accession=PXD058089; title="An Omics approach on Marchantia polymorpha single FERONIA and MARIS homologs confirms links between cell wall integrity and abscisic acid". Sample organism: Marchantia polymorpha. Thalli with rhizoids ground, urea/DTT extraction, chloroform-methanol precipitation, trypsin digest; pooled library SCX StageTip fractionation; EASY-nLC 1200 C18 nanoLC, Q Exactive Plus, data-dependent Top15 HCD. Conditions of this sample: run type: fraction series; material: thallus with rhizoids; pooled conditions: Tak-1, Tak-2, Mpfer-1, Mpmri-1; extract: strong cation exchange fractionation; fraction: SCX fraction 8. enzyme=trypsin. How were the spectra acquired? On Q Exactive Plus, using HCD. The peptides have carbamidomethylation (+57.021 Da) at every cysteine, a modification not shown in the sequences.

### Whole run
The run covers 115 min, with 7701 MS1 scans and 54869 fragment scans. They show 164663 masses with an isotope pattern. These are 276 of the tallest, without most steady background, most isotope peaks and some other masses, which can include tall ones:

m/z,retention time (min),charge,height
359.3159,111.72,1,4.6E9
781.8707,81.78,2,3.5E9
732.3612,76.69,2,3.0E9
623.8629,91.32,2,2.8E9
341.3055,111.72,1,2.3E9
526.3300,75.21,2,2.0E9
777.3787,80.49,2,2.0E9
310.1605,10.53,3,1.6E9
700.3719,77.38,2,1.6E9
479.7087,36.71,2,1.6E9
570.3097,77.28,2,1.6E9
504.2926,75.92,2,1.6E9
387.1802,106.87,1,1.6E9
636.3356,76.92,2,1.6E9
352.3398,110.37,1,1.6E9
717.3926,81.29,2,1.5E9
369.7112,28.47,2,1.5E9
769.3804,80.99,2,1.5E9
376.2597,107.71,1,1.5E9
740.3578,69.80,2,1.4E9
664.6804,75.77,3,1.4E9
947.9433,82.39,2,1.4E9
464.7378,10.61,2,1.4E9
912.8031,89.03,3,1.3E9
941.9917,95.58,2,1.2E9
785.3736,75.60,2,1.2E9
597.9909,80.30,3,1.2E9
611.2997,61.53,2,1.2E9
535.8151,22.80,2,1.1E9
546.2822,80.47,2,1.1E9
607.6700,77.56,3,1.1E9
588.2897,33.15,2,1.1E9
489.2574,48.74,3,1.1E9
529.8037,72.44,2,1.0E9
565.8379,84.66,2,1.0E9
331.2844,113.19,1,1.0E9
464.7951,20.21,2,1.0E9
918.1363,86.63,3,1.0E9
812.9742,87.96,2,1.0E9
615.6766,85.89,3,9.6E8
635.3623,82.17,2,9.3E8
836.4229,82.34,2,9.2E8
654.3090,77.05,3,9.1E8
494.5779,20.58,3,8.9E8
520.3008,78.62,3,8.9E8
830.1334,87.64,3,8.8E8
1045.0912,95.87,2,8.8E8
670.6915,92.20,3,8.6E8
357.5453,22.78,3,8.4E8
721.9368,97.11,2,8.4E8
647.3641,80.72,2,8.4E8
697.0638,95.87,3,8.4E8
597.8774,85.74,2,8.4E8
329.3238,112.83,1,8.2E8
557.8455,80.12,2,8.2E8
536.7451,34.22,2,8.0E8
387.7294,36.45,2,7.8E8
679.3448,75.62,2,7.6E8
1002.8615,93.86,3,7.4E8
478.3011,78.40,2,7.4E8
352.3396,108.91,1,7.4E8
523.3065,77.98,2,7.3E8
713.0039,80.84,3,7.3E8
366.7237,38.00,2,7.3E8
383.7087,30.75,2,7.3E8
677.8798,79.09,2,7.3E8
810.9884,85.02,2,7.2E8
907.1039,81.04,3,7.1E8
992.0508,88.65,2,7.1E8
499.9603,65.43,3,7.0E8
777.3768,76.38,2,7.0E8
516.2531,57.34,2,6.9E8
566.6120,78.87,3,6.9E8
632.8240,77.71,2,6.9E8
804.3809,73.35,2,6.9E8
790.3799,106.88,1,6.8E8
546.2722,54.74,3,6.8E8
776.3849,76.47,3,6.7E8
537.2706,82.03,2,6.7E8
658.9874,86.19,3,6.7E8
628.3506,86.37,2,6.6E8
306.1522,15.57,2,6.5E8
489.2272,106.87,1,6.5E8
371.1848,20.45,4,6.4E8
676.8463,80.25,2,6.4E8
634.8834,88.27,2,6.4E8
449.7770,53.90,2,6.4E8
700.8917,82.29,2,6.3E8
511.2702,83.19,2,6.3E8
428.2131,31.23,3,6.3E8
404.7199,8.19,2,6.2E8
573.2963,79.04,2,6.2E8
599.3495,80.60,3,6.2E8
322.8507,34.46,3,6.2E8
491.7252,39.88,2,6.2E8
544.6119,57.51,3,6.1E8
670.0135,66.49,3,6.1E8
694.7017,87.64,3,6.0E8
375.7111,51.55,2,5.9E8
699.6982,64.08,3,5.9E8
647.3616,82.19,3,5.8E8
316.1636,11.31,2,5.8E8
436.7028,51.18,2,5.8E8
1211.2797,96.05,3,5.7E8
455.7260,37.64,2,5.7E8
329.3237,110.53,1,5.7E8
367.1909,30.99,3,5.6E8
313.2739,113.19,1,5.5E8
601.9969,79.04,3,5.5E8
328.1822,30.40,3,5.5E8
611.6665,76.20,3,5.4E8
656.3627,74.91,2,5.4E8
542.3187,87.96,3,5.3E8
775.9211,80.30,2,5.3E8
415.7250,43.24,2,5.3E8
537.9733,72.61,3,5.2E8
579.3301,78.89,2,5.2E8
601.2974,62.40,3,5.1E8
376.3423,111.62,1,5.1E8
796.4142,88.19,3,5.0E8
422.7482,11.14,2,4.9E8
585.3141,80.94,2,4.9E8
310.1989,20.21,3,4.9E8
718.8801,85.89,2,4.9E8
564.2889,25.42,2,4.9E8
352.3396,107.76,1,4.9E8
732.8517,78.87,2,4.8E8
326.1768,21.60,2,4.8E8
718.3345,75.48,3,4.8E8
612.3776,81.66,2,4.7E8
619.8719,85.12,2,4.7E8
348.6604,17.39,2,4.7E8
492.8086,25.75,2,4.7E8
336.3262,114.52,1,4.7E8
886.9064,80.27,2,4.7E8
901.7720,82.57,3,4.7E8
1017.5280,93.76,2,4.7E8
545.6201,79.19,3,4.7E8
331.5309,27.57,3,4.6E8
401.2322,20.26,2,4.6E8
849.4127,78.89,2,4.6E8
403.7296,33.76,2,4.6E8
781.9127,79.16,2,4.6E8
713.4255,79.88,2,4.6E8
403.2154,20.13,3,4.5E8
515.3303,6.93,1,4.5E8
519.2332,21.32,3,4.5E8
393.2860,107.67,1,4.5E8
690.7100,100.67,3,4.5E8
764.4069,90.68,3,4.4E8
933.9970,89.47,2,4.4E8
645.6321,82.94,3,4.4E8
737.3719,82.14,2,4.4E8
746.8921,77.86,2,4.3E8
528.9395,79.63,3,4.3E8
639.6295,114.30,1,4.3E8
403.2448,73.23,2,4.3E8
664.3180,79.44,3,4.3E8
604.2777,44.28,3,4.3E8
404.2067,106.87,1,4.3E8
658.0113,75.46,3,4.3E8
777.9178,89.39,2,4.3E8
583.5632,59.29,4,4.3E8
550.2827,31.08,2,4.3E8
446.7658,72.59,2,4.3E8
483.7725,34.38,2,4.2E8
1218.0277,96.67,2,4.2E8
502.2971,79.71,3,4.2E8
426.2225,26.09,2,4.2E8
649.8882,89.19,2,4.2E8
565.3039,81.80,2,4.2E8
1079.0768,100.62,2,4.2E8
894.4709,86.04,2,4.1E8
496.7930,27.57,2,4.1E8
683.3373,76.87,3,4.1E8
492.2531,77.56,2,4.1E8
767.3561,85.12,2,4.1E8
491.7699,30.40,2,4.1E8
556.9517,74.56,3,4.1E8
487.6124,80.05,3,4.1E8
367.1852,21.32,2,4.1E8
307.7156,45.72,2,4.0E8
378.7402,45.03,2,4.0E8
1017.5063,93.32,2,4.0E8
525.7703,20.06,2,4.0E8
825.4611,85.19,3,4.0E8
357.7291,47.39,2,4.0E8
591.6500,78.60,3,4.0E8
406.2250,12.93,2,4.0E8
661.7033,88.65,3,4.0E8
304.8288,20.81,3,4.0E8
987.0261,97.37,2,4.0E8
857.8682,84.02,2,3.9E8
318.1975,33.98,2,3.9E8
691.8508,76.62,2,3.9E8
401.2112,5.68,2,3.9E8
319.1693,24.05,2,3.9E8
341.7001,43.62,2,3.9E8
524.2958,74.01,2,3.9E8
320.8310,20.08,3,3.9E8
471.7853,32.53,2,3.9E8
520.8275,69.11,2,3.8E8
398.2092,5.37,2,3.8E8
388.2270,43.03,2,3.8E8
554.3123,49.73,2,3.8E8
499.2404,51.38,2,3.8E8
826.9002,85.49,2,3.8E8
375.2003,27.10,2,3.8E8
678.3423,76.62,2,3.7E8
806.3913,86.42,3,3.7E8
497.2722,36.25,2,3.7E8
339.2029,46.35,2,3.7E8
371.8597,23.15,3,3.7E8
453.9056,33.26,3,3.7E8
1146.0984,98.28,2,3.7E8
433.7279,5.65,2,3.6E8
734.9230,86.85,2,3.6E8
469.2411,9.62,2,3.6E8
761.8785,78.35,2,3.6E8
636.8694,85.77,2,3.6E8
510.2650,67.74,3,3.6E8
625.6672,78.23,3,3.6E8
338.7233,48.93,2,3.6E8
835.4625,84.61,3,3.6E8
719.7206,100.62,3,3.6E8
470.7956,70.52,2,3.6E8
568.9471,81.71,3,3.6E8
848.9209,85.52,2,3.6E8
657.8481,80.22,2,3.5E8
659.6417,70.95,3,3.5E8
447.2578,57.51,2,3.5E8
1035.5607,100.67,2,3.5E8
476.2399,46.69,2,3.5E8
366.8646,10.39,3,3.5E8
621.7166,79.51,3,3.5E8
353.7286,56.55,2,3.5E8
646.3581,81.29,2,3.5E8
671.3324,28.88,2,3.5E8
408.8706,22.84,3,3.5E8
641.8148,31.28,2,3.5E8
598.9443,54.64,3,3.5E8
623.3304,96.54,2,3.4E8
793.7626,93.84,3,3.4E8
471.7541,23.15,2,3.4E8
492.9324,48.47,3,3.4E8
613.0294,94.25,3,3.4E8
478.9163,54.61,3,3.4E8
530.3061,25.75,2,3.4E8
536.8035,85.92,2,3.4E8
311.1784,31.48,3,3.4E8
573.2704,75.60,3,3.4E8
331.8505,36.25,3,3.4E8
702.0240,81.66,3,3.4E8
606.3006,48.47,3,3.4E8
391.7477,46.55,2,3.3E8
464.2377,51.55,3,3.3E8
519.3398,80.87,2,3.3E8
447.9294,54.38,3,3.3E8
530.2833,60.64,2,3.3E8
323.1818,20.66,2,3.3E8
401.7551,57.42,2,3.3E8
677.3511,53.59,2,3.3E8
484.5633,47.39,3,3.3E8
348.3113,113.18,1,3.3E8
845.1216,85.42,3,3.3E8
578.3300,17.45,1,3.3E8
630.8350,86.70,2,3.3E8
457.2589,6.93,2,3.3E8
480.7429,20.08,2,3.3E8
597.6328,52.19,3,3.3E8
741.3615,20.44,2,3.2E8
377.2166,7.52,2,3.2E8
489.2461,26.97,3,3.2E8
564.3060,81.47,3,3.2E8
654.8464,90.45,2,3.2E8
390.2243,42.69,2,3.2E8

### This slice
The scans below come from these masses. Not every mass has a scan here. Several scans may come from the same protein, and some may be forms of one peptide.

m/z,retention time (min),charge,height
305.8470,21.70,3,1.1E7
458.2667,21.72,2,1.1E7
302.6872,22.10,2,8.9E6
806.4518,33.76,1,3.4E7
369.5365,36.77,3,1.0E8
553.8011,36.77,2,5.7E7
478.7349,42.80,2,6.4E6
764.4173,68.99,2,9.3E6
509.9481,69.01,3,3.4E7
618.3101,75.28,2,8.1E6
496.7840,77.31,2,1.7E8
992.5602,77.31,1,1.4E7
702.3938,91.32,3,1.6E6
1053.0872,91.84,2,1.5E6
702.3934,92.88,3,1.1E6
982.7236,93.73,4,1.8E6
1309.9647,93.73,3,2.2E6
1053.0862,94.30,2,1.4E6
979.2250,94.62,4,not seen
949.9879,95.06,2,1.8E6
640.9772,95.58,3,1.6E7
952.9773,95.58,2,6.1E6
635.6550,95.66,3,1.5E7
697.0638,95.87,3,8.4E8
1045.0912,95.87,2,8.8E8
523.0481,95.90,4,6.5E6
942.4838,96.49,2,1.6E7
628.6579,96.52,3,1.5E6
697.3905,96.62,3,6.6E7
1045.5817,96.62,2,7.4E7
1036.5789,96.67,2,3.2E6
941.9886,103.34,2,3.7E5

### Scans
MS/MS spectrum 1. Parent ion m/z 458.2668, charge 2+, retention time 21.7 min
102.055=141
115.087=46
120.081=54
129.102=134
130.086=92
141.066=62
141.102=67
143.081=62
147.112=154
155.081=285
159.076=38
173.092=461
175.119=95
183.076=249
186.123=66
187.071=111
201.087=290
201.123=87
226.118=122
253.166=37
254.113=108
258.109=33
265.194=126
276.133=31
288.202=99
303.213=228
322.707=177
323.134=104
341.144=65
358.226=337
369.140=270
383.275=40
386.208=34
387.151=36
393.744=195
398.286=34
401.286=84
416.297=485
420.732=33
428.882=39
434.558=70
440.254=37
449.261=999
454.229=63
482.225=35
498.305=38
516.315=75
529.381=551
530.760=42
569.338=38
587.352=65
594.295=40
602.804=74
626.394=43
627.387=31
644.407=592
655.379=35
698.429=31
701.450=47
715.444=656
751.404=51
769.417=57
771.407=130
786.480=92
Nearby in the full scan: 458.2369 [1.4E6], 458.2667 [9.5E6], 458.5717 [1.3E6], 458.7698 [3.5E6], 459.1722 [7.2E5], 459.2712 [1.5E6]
Annotated peaks: 147.112 = y1, 303.213 = y2, 416.297 = y3, 529.381 = y4, 265.194 = y4^2+, 644.407 = y5, 322.707 = y5^2+, 715.444 = y6, 358.226 = y6^2+, 786.480 = y7, 393.744 = y7^2+, 201.087 = b2, 387.151 = b4, 769.417 = b7, 129.102 = y1-18, 130.086 = y1-17, 398.286 = y3-18, 626.394 = y5-18, 627.387 = y5-17, 183.076 = b2-18, 254.113 = b3-18, 369.140 = b4-18, 482.225 = b5-18, 751.404 = b7-18, 102.055 = a1, 173.092 = a2, 449.261 = precursor-18^2+, 115.087 = int(AA-28), 143.081 = int(AA), 159.076 = int(AD-28), 187.071 = int(AD), 258.109 = int(AAD), 383.275 = int(IIR), 498.305 = int(DIIR)
Ranked matches:
1. EAADIIRK (firm)
Protein: Ribulose bisphosphate carboxylase/oxygenase activase, chloroplastic (AXG93_3242s1460, A0A176WIP6)

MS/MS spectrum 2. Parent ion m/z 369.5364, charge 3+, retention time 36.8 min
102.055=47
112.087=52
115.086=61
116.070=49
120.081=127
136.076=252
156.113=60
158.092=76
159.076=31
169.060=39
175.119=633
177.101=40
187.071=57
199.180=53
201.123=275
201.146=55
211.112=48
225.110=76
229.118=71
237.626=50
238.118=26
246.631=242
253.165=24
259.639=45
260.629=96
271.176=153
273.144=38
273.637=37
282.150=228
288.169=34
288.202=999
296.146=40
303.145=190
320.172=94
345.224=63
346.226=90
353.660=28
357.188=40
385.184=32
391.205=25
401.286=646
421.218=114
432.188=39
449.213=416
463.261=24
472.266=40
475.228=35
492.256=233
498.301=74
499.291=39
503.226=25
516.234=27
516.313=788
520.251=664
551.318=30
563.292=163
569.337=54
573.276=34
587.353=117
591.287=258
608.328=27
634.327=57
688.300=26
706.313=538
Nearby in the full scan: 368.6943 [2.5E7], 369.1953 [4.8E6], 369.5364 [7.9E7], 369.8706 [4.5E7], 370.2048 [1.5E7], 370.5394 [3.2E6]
Annotated peaks: 175.119 = y1, 288.202 = y2, 401.286 = y3, 201.146 = y3^2+, 516.313 = y4, 587.353 = y5, 472.266 = y8^2+, 320.172 = b2, 449.213 = b3, 225.110 = b3^2+, 520.251 = b4, 260.629 = b4^2+, 591.287 = b5, 296.146 = b5^2+, 706.313 = b6, 353.660 = b6^2+, 158.092 = y1-17, 271.176 = y2-17, 498.301 = y4-18, 499.291 = y4-17, 569.337 = y5-18, 463.261 = y8-18^2+, 303.145 = b2-17, 432.188 = b3-17, 503.226 = b4-17, 573.276 = b5-18, 688.300 = b6-18, 421.218 = a3, 492.256 = a4, 563.292 = a5, 159.076 = int(AD-28), 187.071 = int(AD), 201.123 = int(DI-28), 229.118 = int(DI), 357.188 = int(REA), 102.055 = immonium E, 112.087 = immonium R-17, 136.076 = immonium Y
Ranked matches:
1. YREAADIIR (firm)
Protein: Ribulose bisphosphate carboxylase/oxygenase activase, chloroplastic (AXG93_3242s1460, A0A176WIP6)

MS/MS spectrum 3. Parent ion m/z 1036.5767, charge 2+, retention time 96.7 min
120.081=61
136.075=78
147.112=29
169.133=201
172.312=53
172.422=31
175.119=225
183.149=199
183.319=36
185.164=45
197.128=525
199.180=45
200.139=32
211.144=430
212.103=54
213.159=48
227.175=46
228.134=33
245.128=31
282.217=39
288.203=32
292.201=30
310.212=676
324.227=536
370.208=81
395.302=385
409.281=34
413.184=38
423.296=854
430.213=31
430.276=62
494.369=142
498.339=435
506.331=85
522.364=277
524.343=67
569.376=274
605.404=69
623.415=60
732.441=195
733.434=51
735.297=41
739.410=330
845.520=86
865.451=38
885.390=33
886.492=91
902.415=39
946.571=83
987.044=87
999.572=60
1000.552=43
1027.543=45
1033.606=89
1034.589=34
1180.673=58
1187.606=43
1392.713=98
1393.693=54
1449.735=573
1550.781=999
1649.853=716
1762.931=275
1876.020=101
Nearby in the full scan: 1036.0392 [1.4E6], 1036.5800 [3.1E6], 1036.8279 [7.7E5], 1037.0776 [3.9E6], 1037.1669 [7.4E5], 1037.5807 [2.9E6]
Annotated peaks: 175.119 = y1, 288.203 = y2, 498.339 = y4, 569.376 = y5, 732.441 = y6, 845.520 = y7, 946.571 = y8, 1033.606 = y9, 1180.673 = y10, 1392.713 = y12, 1449.735 = y13, 1550.781 = y14, 1649.853 = y15, 1762.931 = y16, 1876.020 = y17, 987.044 = y18^2+, 197.128 = b2, 310.212 = b3, 423.296 = b4, 522.364 = b5, 623.415 = b6, 292.201 = b3-18, 605.404 = b6-18, 169.133 = a2, 282.217 = a3, 395.302 = a4, 494.369 = a5, 183.149 = int(PI-28), 185.164 = int(IV-28), 199.180 = int(II-28), 211.144 = int(PI), 213.159 = int(IV), 227.175 = int(II), 324.227 = int(PII), 524.343 = int(PIIVT), 120.081 = immonium F, 136.075 = immonium Y
Ranked matches:
1. VPIIVTGN[Ammonia-loss]DFSTLYAPLIR (fair)
Protein: Ribulose bisphosphate carboxylase/oxygenase activase, chloroplastic (AXG93_3242s1460, A0A176WIP6), if the peptide is right

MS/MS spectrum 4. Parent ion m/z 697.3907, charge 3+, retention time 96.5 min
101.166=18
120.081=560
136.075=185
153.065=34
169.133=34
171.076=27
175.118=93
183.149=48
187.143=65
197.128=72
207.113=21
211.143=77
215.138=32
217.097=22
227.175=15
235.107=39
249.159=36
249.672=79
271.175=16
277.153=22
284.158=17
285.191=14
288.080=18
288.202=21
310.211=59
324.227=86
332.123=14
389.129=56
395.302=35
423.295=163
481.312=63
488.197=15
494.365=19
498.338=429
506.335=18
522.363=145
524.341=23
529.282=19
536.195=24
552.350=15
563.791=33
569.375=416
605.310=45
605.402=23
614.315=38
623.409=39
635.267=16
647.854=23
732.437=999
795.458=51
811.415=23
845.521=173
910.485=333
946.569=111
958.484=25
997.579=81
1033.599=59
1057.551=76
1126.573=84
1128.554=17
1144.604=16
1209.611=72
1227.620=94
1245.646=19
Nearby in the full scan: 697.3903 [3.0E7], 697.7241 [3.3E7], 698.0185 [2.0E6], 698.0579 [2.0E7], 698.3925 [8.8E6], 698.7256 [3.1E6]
Annotated peaks: 175.118 = y1, 288.202 = y2, 498.338 = y4, 249.672 = y4^2+, 569.375 = y5, 285.191 = y5^2+, 732.437 = y6, 845.521 = y7, 946.569 = y8, 1033.599 = y9, 197.128 = b2, 310.211 = b3, 423.295 = b4, 522.363 = b5, 623.409 = b6, 795.458 = b8, 910.485 = b9, 1057.551 = b10, 271.175 = y2-17, 481.312 = y4-17, 552.350 = y5-17, 605.402 = b6-18, 1126.573 = b11-18, 1227.620 = b12-18, 169.133 = a2, 395.302 = a4, 494.365 = a5, 183.149 = int(PI-28), 187.143 = int(TL-28), 207.113 = int(FS-28), 211.143 = int(PI), 215.138 = int(TL), 217.097 = int(FS-18), 227.175 = int(II), 235.107 = int(FS), 249.159 = int(LY-28), 277.153 = int(LY), 288.080 = int(GN[Deamidated]D), 324.227 = int(PII), 389.129 = int(TGN[Deamidated]D), 524.341 = int(PIIVT), 120.081 = immonium F, 136.075 = immonium Y
Ranked matches:
1. VPIIVTGN[Deamidated]DFSTLYAPLIR (firm)
Protein: Ribulose bisphosphate carboxylase/oxygenase activase, chloroplastic (AXG93_3242s1460, A0A176WIP6)

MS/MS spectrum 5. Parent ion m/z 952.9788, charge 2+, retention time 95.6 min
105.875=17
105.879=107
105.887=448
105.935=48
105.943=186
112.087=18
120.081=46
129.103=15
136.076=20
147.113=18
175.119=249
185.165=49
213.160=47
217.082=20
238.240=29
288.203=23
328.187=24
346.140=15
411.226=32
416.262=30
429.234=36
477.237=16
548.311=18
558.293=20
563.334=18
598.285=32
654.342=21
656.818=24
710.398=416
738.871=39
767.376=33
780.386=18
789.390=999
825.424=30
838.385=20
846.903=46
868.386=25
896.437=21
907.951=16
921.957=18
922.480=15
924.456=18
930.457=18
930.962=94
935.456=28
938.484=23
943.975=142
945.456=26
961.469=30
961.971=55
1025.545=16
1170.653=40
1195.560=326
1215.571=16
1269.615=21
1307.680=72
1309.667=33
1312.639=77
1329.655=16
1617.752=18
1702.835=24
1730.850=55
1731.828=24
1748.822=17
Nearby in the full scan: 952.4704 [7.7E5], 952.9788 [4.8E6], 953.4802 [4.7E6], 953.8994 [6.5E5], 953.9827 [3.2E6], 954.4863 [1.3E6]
Annotated peaks: nothing assigned
Ranked matches: no confident match

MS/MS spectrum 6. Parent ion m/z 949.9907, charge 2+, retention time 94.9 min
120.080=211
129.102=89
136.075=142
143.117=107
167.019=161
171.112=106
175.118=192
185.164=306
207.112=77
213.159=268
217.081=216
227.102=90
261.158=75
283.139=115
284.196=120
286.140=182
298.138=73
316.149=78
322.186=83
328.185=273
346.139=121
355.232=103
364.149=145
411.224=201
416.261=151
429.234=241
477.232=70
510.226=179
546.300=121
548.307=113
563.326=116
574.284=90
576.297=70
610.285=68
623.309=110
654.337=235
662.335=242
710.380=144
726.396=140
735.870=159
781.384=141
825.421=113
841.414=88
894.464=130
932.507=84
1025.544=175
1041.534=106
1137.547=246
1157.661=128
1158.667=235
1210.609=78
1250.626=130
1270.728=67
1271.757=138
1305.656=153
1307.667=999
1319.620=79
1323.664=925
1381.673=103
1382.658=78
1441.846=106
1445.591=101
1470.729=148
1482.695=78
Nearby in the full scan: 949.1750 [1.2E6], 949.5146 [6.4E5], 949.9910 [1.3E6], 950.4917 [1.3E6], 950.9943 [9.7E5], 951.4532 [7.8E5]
Annotated peaks: 175.118 = y1, 416.261 = y4, 563.326 = y5, 825.421 = y7, 1025.544 = y9, 1210.609 = y11, 1323.664 = y12, 662.335 = y12^2+, 1470.729 = y13, 735.870 = y13^2+, 213.159 = b2, 328.185 = b3, 429.234 = b4, 576.297 = b5, 546.300 = y5-17, 1305.656 = y12-18, 411.224 = b4-18, 1319.620 = b12-17, 185.164 = a2, 548.307 = a5, 217.081 = int(DT), 298.138 = int(VDT-18), 316.149 = int(VDT), 346.139 = int(DTF-18), 364.149 = int(DTF), 120.080 = immonium F
Ranked matches:
1. LVDTFP[Oxidation]GQSIDFFGALR (fair)
Protein: Ribulose bisphosphate carboxylase/oxygenase activase, chloroplastic (AXG93_3242s1460, A0A176WIP6), if the peptide is right

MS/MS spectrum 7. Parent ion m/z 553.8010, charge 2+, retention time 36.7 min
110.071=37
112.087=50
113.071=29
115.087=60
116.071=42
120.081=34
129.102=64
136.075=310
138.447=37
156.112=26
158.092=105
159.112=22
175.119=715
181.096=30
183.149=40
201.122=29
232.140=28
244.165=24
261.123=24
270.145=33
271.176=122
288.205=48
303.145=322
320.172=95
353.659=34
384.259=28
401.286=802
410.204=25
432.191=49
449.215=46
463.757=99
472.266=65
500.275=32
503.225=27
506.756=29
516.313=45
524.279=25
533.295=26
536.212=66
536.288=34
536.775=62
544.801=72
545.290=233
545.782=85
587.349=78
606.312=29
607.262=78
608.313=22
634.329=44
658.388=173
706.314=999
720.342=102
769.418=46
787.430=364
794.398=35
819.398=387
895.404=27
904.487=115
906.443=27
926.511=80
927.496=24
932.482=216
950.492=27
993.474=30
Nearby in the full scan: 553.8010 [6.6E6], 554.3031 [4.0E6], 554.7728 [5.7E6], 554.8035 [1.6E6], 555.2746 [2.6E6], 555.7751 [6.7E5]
The same neutral mass as scan 2, in a different charge state and at about the same time. The peaks in common include scan 2's b6, b6^2+, y1, y2, y3, y4, y5 and y8^2+.
Annotated peaks: 175.119 = y1, 288.205 = y2, 401.286 = y3, 516.313 = y4, 587.349 = y5, 658.388 = y6, 787.430 = y7, 472.266 = y8^2+, 320.172 = b2, 449.215 = b3, 706.314 = b6, 353.659 = b6^2+, 819.398 = b7, 410.204 = b7^2+, 932.482 = b8, 158.092 = y1-17, 271.176 = y2-17, 384.259 = y3-17, 769.418 = y7-18, 926.511 = y8-17, 463.757 = y8-17^2+, 303.145 = b2-17, 432.191 = b3-17, 503.225 = b4-17, 904.487 = a8, 544.801 = precursor-18^2+, 545.290 = precursor-17^2+, 112.087 = immonium R-17, 136.075 = immonium Y
Ranked matches:
1. YREAADIIR (firm)
Protein: Ribulose bisphosphate carboxylase/oxygenase activase, chloroplastic (AXG93_3242s1460, A0A176WIP6)

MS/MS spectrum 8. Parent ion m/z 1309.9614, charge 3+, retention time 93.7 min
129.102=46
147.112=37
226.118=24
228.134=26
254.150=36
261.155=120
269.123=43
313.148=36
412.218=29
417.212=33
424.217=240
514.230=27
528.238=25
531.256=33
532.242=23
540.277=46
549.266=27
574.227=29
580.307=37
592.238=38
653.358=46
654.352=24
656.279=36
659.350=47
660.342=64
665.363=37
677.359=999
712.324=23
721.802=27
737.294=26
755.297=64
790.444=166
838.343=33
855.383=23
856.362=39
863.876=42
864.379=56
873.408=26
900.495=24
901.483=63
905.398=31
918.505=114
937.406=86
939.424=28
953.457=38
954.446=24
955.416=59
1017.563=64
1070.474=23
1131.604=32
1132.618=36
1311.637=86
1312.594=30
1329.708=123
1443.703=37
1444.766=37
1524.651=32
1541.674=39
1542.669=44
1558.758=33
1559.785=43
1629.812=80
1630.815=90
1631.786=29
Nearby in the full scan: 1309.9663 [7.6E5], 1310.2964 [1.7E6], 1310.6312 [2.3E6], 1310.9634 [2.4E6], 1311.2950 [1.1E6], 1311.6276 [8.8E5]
Annotated peaks: 147.112 = y1, 261.155 = y2, 424.217 = y3, 580.307 = y5, 677.359 = y6, 790.444 = y7, 918.505 = y8, 1017.563 = y9, 1131.604 = y10, 1329.708 = y12, 665.363 = y12^2+, 1558.758 = y14, 1629.812 = y15, 592.238 = b6, 755.297 = b7, 856.362 = b8, 955.416 = b9, 1541.674 = b14, 129.102 = y1-18, 660.342 = y6-17, 901.483 = y8-17, 528.238 = b6-64, 574.227 = b6-18, 737.294 = b7-18, 838.343 = b8-18, 937.406 = b9-18, 1524.651 = b14-17, 228.134 = int(NI), 254.150 = int(PGV), 313.148 = int(NPT), 412.218 = int(PTNV), 417.212 = int(ATLM), 531.256 = int(PGVYN), 540.277 = int(PTNVQ), 653.358 = int(PTNVQL), 1542.669 = b14 isotope, 1630.815 = y15 isotope
Ranked matches:
1. M[Oxidation]GGTTQYTVNNQMVNATLMNIADNPTNVQLPGVYNK (good)
Protein: Ribulose bisphosphate carboxylase/oxygenase activase, chloroplastic (AXG93_3242s1460, A0A176WIP6)

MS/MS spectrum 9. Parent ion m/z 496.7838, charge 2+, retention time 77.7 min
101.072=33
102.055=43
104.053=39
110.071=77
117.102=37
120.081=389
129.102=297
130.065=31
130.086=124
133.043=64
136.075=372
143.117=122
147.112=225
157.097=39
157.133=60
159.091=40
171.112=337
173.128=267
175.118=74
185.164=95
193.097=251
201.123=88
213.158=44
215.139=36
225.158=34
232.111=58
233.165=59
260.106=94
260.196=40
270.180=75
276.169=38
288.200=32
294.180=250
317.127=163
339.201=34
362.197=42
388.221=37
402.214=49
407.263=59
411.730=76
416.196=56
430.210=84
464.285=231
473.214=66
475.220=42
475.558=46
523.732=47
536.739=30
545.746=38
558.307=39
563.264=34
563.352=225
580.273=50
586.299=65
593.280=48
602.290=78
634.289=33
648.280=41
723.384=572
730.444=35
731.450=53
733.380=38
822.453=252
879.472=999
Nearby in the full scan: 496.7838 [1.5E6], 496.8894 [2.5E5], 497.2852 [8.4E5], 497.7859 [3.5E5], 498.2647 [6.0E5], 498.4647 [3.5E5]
Annotated peaks: 147.112 = y1, 294.180 = y2, 407.263 = y3, 464.285 = y4, 563.352 = y5, 723.384 = y6, 362.197 = y6^2+, 822.453 = y7, 411.730 = y7^2+, 879.472 = y8, 171.112 = b2, 270.180 = b3, 430.210 = b4, 586.299 = b6, 129.102 = y1-18, 130.086 = y1-17, 276.169 = y2-18, 143.117 = a2, 402.214 = a4, 558.307 = a6, 157.097 = int(GV), 232.111 = int(VC-28), 260.106 = int(VC), 317.127 = int(GVC), 416.196 = int(GVCV), 120.081 = immonium F, 133.043 = immonium C(cam)
Ranked matches:
1. IGVCVGIFK (firm)
Protein: Ribulose bisphosphate carboxylase/oxygenase activase, chloroplastic (AXG93_3242s1460, A0A176WIP6)

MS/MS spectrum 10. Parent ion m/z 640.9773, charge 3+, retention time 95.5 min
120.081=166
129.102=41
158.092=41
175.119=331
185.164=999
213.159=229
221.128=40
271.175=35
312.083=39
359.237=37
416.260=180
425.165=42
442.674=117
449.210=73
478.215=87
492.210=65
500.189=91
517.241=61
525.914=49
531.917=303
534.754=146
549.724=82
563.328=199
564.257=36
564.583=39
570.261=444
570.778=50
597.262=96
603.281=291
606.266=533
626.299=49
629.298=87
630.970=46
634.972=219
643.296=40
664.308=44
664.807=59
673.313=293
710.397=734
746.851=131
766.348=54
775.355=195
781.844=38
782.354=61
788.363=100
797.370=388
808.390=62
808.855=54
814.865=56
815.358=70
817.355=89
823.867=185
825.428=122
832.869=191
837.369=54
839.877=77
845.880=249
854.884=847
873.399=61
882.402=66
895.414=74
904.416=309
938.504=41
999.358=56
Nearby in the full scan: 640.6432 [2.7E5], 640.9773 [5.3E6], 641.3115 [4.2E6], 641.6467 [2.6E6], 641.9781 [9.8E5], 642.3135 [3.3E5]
Annotated peaks: nothing assigned
Ranked matches: unidentified

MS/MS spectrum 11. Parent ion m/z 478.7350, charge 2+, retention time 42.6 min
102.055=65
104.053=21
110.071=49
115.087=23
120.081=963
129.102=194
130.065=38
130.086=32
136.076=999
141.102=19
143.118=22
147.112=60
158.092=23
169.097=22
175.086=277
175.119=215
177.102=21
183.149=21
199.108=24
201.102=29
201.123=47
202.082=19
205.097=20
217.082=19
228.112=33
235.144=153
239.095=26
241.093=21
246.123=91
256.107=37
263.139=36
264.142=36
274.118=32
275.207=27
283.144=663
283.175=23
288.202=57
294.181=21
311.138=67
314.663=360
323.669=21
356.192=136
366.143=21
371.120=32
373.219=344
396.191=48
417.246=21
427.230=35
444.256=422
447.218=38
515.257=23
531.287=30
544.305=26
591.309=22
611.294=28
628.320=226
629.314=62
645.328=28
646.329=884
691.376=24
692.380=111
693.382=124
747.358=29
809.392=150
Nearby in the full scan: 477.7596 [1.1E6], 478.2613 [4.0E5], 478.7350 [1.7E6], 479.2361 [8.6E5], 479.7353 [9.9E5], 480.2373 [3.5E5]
Annotated peaks: 175.119 = y1, 373.219 = y3, 444.256 = y4, 646.329 = y5, 323.669 = y5^2+, 809.392 = y6, 311.138 = b2, 158.092 = y1-17, 356.192 = y3-17, 427.230 = y4-17, 628.320 = y5-18, 314.663 = y5-18^2+, 396.191 = y6-18^2+, 283.144 = a2, 141.102 = int(AP-28), 169.097 = int(AP), 199.108 = int(PT), 246.123 = int(W[Oxidation]A-28), 274.118 = int(W[Oxidation]A), 366.143 = int(YW[Oxidation]), 120.081 = immonium F, 136.076 = immonium Y
Ranked matches:
1. FYW[Oxidation]APTR (good)
Protein: Ribulose bisphosphate carboxylase/oxygenase activase, chloroplastic (AXG93_3242s1460, A0A176WIP6)

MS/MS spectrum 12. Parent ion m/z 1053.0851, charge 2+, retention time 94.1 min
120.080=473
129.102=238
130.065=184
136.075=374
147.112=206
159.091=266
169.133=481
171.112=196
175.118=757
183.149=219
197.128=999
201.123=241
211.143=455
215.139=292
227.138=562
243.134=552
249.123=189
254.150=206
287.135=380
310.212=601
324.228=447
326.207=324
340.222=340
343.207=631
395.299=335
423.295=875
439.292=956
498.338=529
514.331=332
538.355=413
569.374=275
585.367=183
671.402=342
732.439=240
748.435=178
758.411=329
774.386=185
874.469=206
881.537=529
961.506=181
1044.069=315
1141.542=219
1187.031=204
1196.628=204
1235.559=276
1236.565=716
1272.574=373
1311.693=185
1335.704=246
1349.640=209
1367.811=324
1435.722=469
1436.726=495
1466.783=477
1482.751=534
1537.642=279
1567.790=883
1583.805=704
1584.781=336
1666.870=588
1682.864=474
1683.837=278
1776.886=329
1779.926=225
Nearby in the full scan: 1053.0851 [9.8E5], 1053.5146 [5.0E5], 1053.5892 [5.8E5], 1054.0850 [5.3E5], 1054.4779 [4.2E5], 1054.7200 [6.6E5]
Annotated peaks: 175.118 = y1, 514.331 = y4, 585.367 = y5, 748.435 = y6, 1311.693 = y11, 1482.751 = y13, 1583.805 = y14, 1682.864 = y15, 197.128 = b2, 310.212 = b3, 423.295 = b4, 169.133 = a2, 395.299 = a4, 1044.069 = precursor-18^2+, 324.228 = int(PII), 340.222 = int(P[Oxidation]LI), 120.080 = immonium F, 136.075 = immonium Y
Ranked matches:
1. VPIIVTGNDFSTLYAP[Oxidation]LIR (speculative)
Protein: Ribulose bisphosphate carboxylase/oxygenase activase, chloroplastic (AXG93_3242s1460, A0A176WIP6), if the peptide is right

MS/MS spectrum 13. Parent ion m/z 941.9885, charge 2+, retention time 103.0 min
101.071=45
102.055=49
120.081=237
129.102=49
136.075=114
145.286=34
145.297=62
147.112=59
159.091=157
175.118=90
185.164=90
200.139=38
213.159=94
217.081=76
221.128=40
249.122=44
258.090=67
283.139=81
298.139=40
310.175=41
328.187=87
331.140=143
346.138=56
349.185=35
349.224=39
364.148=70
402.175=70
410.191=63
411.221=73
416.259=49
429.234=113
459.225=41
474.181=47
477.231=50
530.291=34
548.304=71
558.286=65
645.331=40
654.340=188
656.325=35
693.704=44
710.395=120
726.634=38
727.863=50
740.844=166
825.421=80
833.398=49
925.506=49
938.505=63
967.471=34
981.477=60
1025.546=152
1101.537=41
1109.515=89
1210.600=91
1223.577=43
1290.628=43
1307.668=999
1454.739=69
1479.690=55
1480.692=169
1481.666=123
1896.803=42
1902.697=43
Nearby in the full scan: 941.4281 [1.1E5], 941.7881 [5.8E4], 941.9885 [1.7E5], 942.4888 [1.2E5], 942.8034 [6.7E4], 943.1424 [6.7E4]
Annotated peaks: 175.118 = y1, 416.259 = y4, 710.395 = y6, 825.421 = y7, 938.505 = y8, 1025.546 = y9, 1210.600 = y11, 1307.668 = y12, 654.340 = y12^2+, 1454.739 = y13, 727.863 = y13^2+, 213.159 = b2, 328.187 = b3, 429.234 = b4, 1290.628 = y12-17, 645.331 = y12-18^2+, 310.175 = b3-18, 411.221 = b4-18, 558.286 = b5-18, 185.164 = a2, 217.081 = int(DT), 221.128 = int(TF-28), 249.122 = int(TF), 283.139 = int(PGQ), 346.138 = int(DTF-18), 364.148 = int(DTF), 101.071 = immonium Q, 120.081 = immonium F
Ranked matches:
1. LVDTFPGQSIDFFGALR (firm)
Protein: Ribulose bisphosphate carboxylase/oxygenase activase, chloroplastic (AXG93_3242s1460, A0A176WIP6)

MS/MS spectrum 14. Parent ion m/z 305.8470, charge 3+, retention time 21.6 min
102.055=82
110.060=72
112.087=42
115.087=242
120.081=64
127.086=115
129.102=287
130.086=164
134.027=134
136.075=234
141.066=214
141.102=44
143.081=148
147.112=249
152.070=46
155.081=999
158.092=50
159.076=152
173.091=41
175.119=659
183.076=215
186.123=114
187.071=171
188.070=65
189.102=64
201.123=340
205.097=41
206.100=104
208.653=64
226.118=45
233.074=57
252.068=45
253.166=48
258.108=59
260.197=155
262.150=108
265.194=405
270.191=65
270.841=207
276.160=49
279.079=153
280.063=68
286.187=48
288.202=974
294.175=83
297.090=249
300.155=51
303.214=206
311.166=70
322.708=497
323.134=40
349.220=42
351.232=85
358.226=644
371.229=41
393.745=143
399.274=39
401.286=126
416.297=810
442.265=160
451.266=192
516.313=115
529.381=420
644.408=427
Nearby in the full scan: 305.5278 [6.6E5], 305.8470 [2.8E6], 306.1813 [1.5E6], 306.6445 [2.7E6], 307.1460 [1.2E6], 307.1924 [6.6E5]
Same neutral mass as scan 1, at another charge and at about the same time. Recurring here: scan 1's y2, y3, y4, y4^2+, y5, y5^2+, y6^2+ and y7^2+.
Annotated peaks: 147.112 = y1, 303.214 = y2, 416.297 = y3, 208.653 = y3^2+, 529.381 = y4, 265.194 = y4^2+, 644.408 = y5, 322.708 = y5^2+, 358.226 = y6^2+, 393.745 = y7^2+, 129.102 = y1-18, 130.086 = y1-17, 286.187 = y2-17, 399.274 = y3-17, 349.220 = y6-18^2+, 183.076 = b2-18, 102.055 = a1, 173.091 = a2, 258.108 = int(AAD), 300.155 = int(ADI), 112.087 = immonium R-17
Ranked matches:
1. EAADIIRK (firm)
Protein: Ribulose bisphosphate carboxylase/oxygenase activase, chloroplastic (AXG93_3242s1460, A0A176WIP6)

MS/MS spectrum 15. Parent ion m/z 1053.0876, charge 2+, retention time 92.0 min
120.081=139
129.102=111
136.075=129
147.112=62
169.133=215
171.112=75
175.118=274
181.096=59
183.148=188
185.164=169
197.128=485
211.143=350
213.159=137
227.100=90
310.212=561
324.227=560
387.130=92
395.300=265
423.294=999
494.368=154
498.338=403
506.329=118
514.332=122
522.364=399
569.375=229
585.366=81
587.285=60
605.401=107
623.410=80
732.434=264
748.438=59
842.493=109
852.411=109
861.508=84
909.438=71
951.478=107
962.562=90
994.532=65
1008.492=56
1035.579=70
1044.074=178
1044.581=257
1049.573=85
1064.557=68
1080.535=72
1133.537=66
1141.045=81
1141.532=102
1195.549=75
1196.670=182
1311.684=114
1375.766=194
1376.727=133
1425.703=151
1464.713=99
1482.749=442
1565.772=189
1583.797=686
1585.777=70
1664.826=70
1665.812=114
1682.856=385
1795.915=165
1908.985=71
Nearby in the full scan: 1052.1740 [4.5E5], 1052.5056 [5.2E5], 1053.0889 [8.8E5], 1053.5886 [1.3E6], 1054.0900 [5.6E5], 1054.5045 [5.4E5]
Annotated peaks: nothing assigned
Ranked matches: unassigned

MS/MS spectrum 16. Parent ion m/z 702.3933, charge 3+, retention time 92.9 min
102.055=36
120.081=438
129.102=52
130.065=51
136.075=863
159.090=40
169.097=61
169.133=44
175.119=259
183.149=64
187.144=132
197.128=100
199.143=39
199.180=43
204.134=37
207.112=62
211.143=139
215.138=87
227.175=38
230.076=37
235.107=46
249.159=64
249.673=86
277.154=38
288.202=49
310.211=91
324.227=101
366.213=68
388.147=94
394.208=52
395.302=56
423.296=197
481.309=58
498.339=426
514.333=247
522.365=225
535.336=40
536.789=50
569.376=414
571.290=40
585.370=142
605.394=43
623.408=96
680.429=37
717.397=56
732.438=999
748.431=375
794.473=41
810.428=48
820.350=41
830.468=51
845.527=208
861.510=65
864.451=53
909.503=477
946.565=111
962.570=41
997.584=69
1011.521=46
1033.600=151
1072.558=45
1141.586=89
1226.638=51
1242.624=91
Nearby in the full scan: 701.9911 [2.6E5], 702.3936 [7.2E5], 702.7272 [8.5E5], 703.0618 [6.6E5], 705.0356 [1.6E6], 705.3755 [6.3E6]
Annotated peaks: nothing assigned
Ranked matches: none found

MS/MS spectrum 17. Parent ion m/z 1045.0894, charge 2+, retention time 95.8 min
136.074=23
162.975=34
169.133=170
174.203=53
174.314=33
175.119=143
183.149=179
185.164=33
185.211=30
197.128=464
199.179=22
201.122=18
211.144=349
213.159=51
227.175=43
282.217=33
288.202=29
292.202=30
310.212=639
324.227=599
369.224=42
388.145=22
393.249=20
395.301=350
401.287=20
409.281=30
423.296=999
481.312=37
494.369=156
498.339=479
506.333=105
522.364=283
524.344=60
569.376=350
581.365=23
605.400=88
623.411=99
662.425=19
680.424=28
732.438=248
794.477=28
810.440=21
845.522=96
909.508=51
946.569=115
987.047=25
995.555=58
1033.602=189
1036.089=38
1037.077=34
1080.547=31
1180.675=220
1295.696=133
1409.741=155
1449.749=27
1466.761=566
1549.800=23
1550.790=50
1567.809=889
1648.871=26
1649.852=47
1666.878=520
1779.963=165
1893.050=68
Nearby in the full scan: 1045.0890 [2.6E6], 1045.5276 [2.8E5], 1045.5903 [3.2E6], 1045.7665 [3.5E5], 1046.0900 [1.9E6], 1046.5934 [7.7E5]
Compared with scan 4, the neutral mass is about 0.99 Da lighter. Recurring here: that scan's y1, y2, y4, y5, y6, y7, y8 and y9. Moved by the same mass: that scan's b8 to 794.477, b9 to 909.508.
Annotated peaks: 175.119 = y1, 288.202 = y2, 401.287 = y3, 498.339 = y4, 569.376 = y5, 732.438 = y6, 845.522 = y7, 946.569 = y8, 1033.602 = y9, 1180.675 = y10, 1295.696 = y11, 1409.741 = y12, 1466.761 = y13, 1567.809 = y14, 1666.878 = y15, 1779.963 = y16, 1893.050 = y17, 995.555 = y18^2+, 197.128 = b2, 310.212 = b3, 423.296 = b4, 522.364 = b5, 623.411 = b6, 794.477 = b8, 909.508 = b9, 481.312 = y4-17, 1549.800 = y14-18, 1550.790 = y14-17, 1648.871 = y15-18, 1649.852 = y15-17, 987.047 = y18-17^2+, 292.202 = b3-18, 605.400 = b6-18, 662.425 = b7-18, 169.133 = a2, 282.217 = a3, 395.301 = a4, 494.369 = a5, 1036.089 = precursor-18^2+, 183.149 = int(PI-28), 185.164 = int(IV-28), 199.179 = int(II-28), 201.122 = int(VT), 211.144 = int(PI), 213.159 = int(IV), 227.175 = int(II), 324.227 = int(PII), 388.145 = int(TGND), 524.344 = int(PIIVT), 581.365 = int(PIIVTG), 136.074 = immonium Y
Ranked matches:
1. VPIIVTGNDFSTLYAPLIR (firm)
Protein: Ribulose bisphosphate carboxylase/oxygenase activase, chloroplastic (AXG93_3242s1460, A0A176WIP6)

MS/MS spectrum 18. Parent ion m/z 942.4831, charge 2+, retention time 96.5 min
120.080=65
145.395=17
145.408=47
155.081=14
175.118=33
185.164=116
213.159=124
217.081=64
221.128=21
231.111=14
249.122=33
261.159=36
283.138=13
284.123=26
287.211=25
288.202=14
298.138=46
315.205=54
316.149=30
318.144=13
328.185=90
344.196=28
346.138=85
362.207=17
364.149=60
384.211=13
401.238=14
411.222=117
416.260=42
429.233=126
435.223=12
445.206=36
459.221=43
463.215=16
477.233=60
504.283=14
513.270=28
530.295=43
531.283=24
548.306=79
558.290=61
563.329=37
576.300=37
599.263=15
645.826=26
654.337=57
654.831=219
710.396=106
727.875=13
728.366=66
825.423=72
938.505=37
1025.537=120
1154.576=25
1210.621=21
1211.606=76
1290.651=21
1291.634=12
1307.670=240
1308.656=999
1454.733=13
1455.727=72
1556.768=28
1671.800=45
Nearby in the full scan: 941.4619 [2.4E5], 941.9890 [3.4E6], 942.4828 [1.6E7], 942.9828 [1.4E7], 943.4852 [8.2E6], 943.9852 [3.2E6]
Compared with scan 13, this peptide measures about 0.99 Da heavier. The peaks in common include that scan's b3, b4, y1, y4, y6, y7, y8 and y9. Shifted by that mass, divided by the ion's charge: scan 13's y11 to 1211.606, y12 to 1308.656, y12^2+ to 654.831, y13 to 1455.727, y13^2+ to 728.366.
Annotated peaks: 175.118 = y1, 288.202 = y2, 416.260 = y4, 563.329 = y5, 710.396 = y6, 825.423 = y7, 938.505 = y8, 1025.537 = y9, 513.270 = y9^2+, 1154.576 = y10, 1211.606 = y11, 1308.656 = y12, 654.831 = y12^2+, 1455.727 = y13, 728.366 = y13^2+, 1556.768 = y14, 1671.800 = y15, 213.159 = b2, 328.185 = b3, 429.233 = b4, 576.300 = b5, 1290.651 = y12-18, 1291.634 = y12-17, 645.826 = y12-18^2+, 411.222 = b4-18, 558.290 = b5-18, 185.164 = a2, 401.238 = a4, 548.306 = a5, 155.081 = int(PG), 217.081 = int(DT), 221.128 = int(TF-28), 231.111 = int(TF-18), 249.122 = int(TF), 284.123 = int(PGQ[Deamidated]), 298.138 = int(VDT-18), 316.149 = int(VDT), 346.138 = int(DTF-18), 364.149 = int(DTF), 463.215 = int(VDTF), 599.263 = int(PGQ[Deamidated]SID), 120.080 = immonium F
Ranked matches:
1. LVDTFPGQ[Deamidated]SIDFFGALR (firm)
Protein: Ribulose bisphosphate carboxylase/oxygenase activase, chloroplastic (AXG93_3242s1460, A0A176WIP6)

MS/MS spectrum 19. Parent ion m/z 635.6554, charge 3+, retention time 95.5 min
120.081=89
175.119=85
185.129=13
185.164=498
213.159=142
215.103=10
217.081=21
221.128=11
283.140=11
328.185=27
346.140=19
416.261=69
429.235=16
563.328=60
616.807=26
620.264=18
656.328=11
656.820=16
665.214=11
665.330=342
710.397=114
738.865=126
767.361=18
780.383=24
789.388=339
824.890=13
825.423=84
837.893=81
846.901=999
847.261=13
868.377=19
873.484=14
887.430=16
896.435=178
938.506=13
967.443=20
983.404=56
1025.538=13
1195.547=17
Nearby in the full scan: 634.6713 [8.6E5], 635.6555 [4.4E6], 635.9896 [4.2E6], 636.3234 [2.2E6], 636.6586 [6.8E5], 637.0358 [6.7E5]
Annotated peaks: nothing assigned
Ranked matches: no confident match

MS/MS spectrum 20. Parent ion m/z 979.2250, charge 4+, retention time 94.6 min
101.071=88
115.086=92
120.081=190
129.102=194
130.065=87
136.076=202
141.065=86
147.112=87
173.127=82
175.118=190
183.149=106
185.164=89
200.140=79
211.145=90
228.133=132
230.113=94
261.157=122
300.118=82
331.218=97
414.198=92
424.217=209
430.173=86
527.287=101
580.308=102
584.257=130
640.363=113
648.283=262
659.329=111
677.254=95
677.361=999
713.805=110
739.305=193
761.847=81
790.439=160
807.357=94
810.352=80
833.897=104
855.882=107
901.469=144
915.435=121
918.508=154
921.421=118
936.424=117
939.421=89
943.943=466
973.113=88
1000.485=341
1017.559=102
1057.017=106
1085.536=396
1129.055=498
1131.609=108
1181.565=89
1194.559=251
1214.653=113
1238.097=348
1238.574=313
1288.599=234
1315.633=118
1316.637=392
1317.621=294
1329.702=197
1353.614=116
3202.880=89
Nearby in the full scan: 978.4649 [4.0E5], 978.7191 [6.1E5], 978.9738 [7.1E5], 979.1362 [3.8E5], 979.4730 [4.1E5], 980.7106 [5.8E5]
Annotated peaks: 147.112 = y1, 261.157 = y2, 424.217 = y3, 580.308 = y5, 677.361 = y6, 790.439 = y7, 918.508 = y8, 1017.559 = y9, 1131.609 = y10, 1329.702 = y12, 739.305 = b7, 939.421 = b9, 129.102 = y1-18, 901.469 = y8-17, 1214.653 = y11-18, 430.173 = b5-18, 921.421 = b9-18, 414.198 = int(NIAD), 101.071 = immonium Q, 136.076 = immonium Y
Ranked matches:
1. MGGTTQYTVNNQMVNATLMNIADNPTNVQLPGVYNK picked at isotope +2 (good)
Protein: Ribulose bisphosphate carboxylase/oxygenase activase, chloroplastic (AXG93_3242s1460, A0A176WIP6)

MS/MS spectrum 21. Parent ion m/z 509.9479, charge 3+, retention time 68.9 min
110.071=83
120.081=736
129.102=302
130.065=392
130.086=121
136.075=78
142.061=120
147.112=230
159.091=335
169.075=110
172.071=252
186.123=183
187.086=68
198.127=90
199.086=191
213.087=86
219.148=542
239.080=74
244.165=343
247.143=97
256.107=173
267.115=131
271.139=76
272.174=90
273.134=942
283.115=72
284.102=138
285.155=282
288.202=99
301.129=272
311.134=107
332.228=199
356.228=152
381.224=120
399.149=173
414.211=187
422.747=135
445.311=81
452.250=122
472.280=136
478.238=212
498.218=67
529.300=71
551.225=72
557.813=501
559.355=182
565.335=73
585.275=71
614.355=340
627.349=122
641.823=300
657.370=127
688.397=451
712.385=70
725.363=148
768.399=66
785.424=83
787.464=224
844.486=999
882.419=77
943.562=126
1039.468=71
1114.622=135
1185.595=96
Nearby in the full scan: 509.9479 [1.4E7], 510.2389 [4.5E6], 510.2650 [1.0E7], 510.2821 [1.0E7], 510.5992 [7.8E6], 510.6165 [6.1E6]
Annotated peaks: 147.112 = y1, 332.228 = y3, 445.311 = y4, 559.355 = y5, 688.397 = y6, 787.464 = y7, 844.486 = y8, 422.747 = y8^2+, 943.562 = y9, 472.280 = y9^2+, 529.300 = y10^2+, 1114.622 = y11, 557.813 = y11^2+, 614.355 = y12^2+, 301.129 = b2, 414.211 = b3, 585.275 = b5, 129.102 = y1-18, 130.086 = y1-17, 283.115 = b2-18, 284.102 = b2-17, 273.134 = a2, 172.071 = int(GN), 186.123 = int(GK), 271.139 = int(GNV), 285.155 = int(IGN), 159.091 = immonium W
Ranked matches:
1. NWIGNVGVENIGKK (firm)
Protein: Ribulose bisphosphate carboxylase/oxygenase activase, chloroplastic (AXG93_3242s1460, A0A176WIP6)

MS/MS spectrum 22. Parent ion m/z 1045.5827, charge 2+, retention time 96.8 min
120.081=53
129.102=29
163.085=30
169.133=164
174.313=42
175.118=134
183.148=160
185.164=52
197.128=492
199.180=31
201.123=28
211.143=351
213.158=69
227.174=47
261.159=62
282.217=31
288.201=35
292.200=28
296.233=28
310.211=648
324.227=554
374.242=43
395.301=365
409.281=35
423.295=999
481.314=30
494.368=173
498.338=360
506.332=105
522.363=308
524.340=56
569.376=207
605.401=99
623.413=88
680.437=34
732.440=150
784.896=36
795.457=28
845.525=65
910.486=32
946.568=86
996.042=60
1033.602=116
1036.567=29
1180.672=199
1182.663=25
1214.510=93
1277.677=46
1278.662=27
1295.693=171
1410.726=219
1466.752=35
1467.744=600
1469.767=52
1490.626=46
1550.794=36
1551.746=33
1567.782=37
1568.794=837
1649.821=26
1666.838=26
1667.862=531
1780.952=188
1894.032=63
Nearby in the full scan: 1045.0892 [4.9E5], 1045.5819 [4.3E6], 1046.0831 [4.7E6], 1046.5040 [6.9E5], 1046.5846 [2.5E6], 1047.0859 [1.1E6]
The same neutral mass as scan 4, in a different charge state and at about the same time. Shared peaks include that scan's y1, y2, y4, y5, y6, y7, y8 and y9.
Annotated peaks: 175.118 = y1, 288.201 = y2, 498.338 = y4, 569.376 = y5, 732.440 = y6, 845.525 = y7, 946.568 = y8, 1033.602 = y9, 1180.672 = y10, 1295.693 = y11, 1410.726 = y12, 1467.744 = y13, 1568.794 = y14, 784.896 = y14^2+, 1667.862 = y15, 1780.952 = y16, 1894.032 = y17, 996.042 = y18^2+, 197.128 = b2, 310.211 = b3, 423.295 = b4, 522.363 = b5, 623.413 = b6, 680.437 = b7, 795.457 = b8, 910.486 = b9, 481.314 = y4-17, 1277.677 = y11-18, 1278.662 = y11-17, 1550.794 = y14-18, 292.200 = b3-18, 605.401 = b6-18, 169.133 = a2, 282.217 = a3, 395.301 = a4, 494.368 = a5, 1036.567 = precursor-18^2+, 183.148 = int(PI-28), 185.164 = int(IV-28), 199.180 = int(II-28), 201.123 = int(VT), 211.143 = int(PI), 213.158 = int(IV), 227.174 = int(II), 324.227 = int(PII), 524.340 = int(PIIVT), 120.081 = immonium F
Ranked matches:
1. VPIIVTGN[Deamidated]DFSTLYAPLIR (firm)
Protein: Ribulose bisphosphate carboxylase/oxygenase activase, chloroplastic (AXG93_3242s1460, A0A176WIP6)

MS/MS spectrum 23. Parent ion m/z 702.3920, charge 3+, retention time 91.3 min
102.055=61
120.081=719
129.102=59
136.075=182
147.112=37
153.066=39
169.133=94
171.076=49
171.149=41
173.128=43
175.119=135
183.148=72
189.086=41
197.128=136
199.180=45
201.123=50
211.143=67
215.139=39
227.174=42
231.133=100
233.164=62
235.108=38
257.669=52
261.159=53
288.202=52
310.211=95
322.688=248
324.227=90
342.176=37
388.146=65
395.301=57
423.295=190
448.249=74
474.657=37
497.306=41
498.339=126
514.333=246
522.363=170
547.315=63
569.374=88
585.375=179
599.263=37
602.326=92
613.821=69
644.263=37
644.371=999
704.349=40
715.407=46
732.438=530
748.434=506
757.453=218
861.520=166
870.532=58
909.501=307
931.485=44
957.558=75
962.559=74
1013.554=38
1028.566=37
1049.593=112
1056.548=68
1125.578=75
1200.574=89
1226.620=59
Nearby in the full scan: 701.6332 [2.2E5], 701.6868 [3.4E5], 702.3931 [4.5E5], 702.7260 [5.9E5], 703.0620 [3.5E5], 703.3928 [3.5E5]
Relative to scan 17, this peptide measures about 15.99 Da heavier. Recurring here: that scan's b2, b3, b4, b5, b9, y1 and y2. Moved by the same mass: that scan's y4 to 514.333, y5 to 585.375, y6 to 748.434, y7 to 861.520, y8 to 962.559.
Annotated peaks: 175.119 = y1, 288.202 = y2, 514.333 = y4, 257.669 = y4^2+, 585.375 = y5, 748.434 = y6, 861.520 = y7, 962.559 = y8, 1049.593 = y9, 197.128 = b2, 310.211 = b3, 423.295 = b4, 522.363 = b5, 909.501 = b9, 497.306 = y4-17, 1125.578 = b11-18, 169.133 = a2, 395.301 = a4, 171.076 = int(ST-18), 173.128 = int(VT-28), 183.148 = int(PI-28), 189.086 = int(ST), 199.180 = int(II-28), 201.123 = int(VT), 211.143 = int(PI), 215.139 = int(TL), 227.174 = int(II), 235.108 = int(FS), 324.227 = int(PII), 388.146 = int(TGND), 120.081 = immonium F, 136.075 = immonium Y
Ranked matches:
1. VPIIVTGNDFSTLYAP[Oxidation]LIR (fair)
Protein: Ribulose bisphosphate carboxylase/oxygenase activase, chloroplastic (AXG93_3242s1460, A0A176WIP6), if the peptide is right

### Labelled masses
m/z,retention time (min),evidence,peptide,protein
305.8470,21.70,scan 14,EAADIIRK,"Ribulose bisphosphate carboxylase/oxygenase activase, chloroplastic (A0A176WIP6)"
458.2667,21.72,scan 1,EAADIIRK,"Ribulose bisphosphate carboxylase/oxygenase activase, chloroplastic (A0A176WIP6)"
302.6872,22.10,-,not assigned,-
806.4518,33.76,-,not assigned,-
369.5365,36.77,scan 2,YREAADIIR,"Ribulose bisphosphate carboxylase/oxygenase activase, chloroplastic (A0A176WIP6)"
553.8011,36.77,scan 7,YREAADIIR,"Ribulose bisphosphate carboxylase/oxygenase activase, chloroplastic (A0A176WIP6)"
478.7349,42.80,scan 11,FYW[Oxidation]APTR,"Ribulose bisphosphate carboxylase/oxygenase activase, chloroplastic (A0A176WIP6)"
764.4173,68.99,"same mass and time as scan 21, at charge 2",NWIGNVGVENIGKK,"Ribulose bisphosphate carboxylase/oxygenase activase, chloroplastic (A0A176WIP6)"
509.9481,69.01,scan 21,NWIGNVGVENIGKK,"Ribulose bisphosphate carboxylase/oxygenase activase, chloroplastic (A0A176WIP6)"
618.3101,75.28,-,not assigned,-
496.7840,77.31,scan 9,IGVCVGIFK,"Ribulose bisphosphate carboxylase/oxygenase activase, chloroplastic (A0A176WIP6)"
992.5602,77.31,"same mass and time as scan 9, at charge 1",IGVCVGIFK,"Ribulose bisphosphate carboxylase/oxygenase activase, chloroplastic (A0A176WIP6)"
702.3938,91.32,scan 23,VPIIVTGNDFSTLYAP[Oxidation]LIR (uncertain),"Ribulose bisphosphate carboxylase/oxygenase activase, chloroplastic (A0A176WIP6), if the peptide is right"
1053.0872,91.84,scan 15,not assigned,-
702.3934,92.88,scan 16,not assigned,-
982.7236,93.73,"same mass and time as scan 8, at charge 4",M[Oxidation]GGTTQYTVNNQMVNATLMNIADNPTNVQLPGVYNK,"Ribulose bisphosphate carboxylase/oxygenase activase, chloroplastic (A0A176WIP6)"
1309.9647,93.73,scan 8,M[Oxidation]GGTTQYTVNNQMVNATLMNIADNPTNVQLPGVYNK,"Ribulose bisphosphate carboxylase/oxygenase activase, chloroplastic (A0A176WIP6)"
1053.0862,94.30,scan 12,VPIIVTGNDFSTLYAP[Oxidation]LIR (only a guess),"Ribulose bisphosphate carboxylase/oxygenase activase, chloroplastic (A0A176WIP6), if the peptide is right"
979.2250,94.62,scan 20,MGGTTQYTVNNQMVNATLMNIADNPTNVQLPGVYNK picked at isotope +2,"Ribulose bisphosphate carboxylase/oxygenase activase, chloroplastic (A0A176WIP6)"
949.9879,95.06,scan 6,LVDTFP[Oxidation]GQSIDFFGALR (uncertain),"Ribulose bisphosphate carboxylase/oxygenase activase, chloroplastic (A0A176WIP6), if the peptide is right"
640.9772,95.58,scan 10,not assigned,-
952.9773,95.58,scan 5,not assigned,-
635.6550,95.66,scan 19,not assigned,-
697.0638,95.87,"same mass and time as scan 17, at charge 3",VPIIVTGNDFSTLYAPLIR,"Ribulose bisphosphate carboxylase/oxygenase activase, chloroplastic (A0A176WIP6)"
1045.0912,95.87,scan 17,VPIIVTGNDFSTLYAPLIR,"Ribulose bisphosphate carboxylase/oxygenase activase, chloroplastic (A0A176WIP6)"
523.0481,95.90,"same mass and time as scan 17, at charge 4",VPIIVTGNDFSTLYAPLIR,"Ribulose bisphosphate carboxylase/oxygenase activase, chloroplastic (A0A176WIP6)"
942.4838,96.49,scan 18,LVDTFPGQ[Deamidated]SIDFFGALR,"Ribulose bisphosphate carboxylase/oxygenase activase, chloroplastic (A0A176WIP6)"
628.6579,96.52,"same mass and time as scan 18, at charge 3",LVDTFPGQ[Deamidated]SIDFFGALR,"Ribulose bisphosphate carboxylase/oxygenase activase, chloroplastic (A0A176WIP6)"
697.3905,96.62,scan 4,VPIIVTGN[Deamidated]DFSTLYAPLIR,"Ribulose bisphosphate carboxylase/oxygenase activase, chloroplastic (A0A176WIP6)"
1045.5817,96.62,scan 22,VPIIVTGN[Deamidated]DFSTLYAPLIR,"Ribulose bisphosphate carboxylase/oxygenase activase, chloroplastic (A0A176WIP6)"
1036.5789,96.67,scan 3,VPIIVTGN[Ammonia-loss]DFSTLYAPLIR (uncertain),"Ribulose bisphosphate carboxylase/oxygenase activase, chloroplastic (A0A176WIP6), if the peptide is right"
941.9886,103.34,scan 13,LVDTFPGQSIDFFGALR,"Ribulose bisphosphate carboxylase/oxygenase activase, chloroplastic (A0A176WIP6)"

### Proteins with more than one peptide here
- Scans 1, 2, 4, 7, 8, 9, 11, 13, 14, 17, 18, 20, 21 and 22: 8 peptides of Ribulose bisphosphate carboxylase/oxygenase activase, chloroplastic (AXG93_3242s1460, A0A176WIP6). These scans cover residues 210-219, 238-273, 279-297, 304-310, 314-322, 334-350 and 360-373 of its 479 residues. Scans 3, 6, 12 and 23 may belong here too.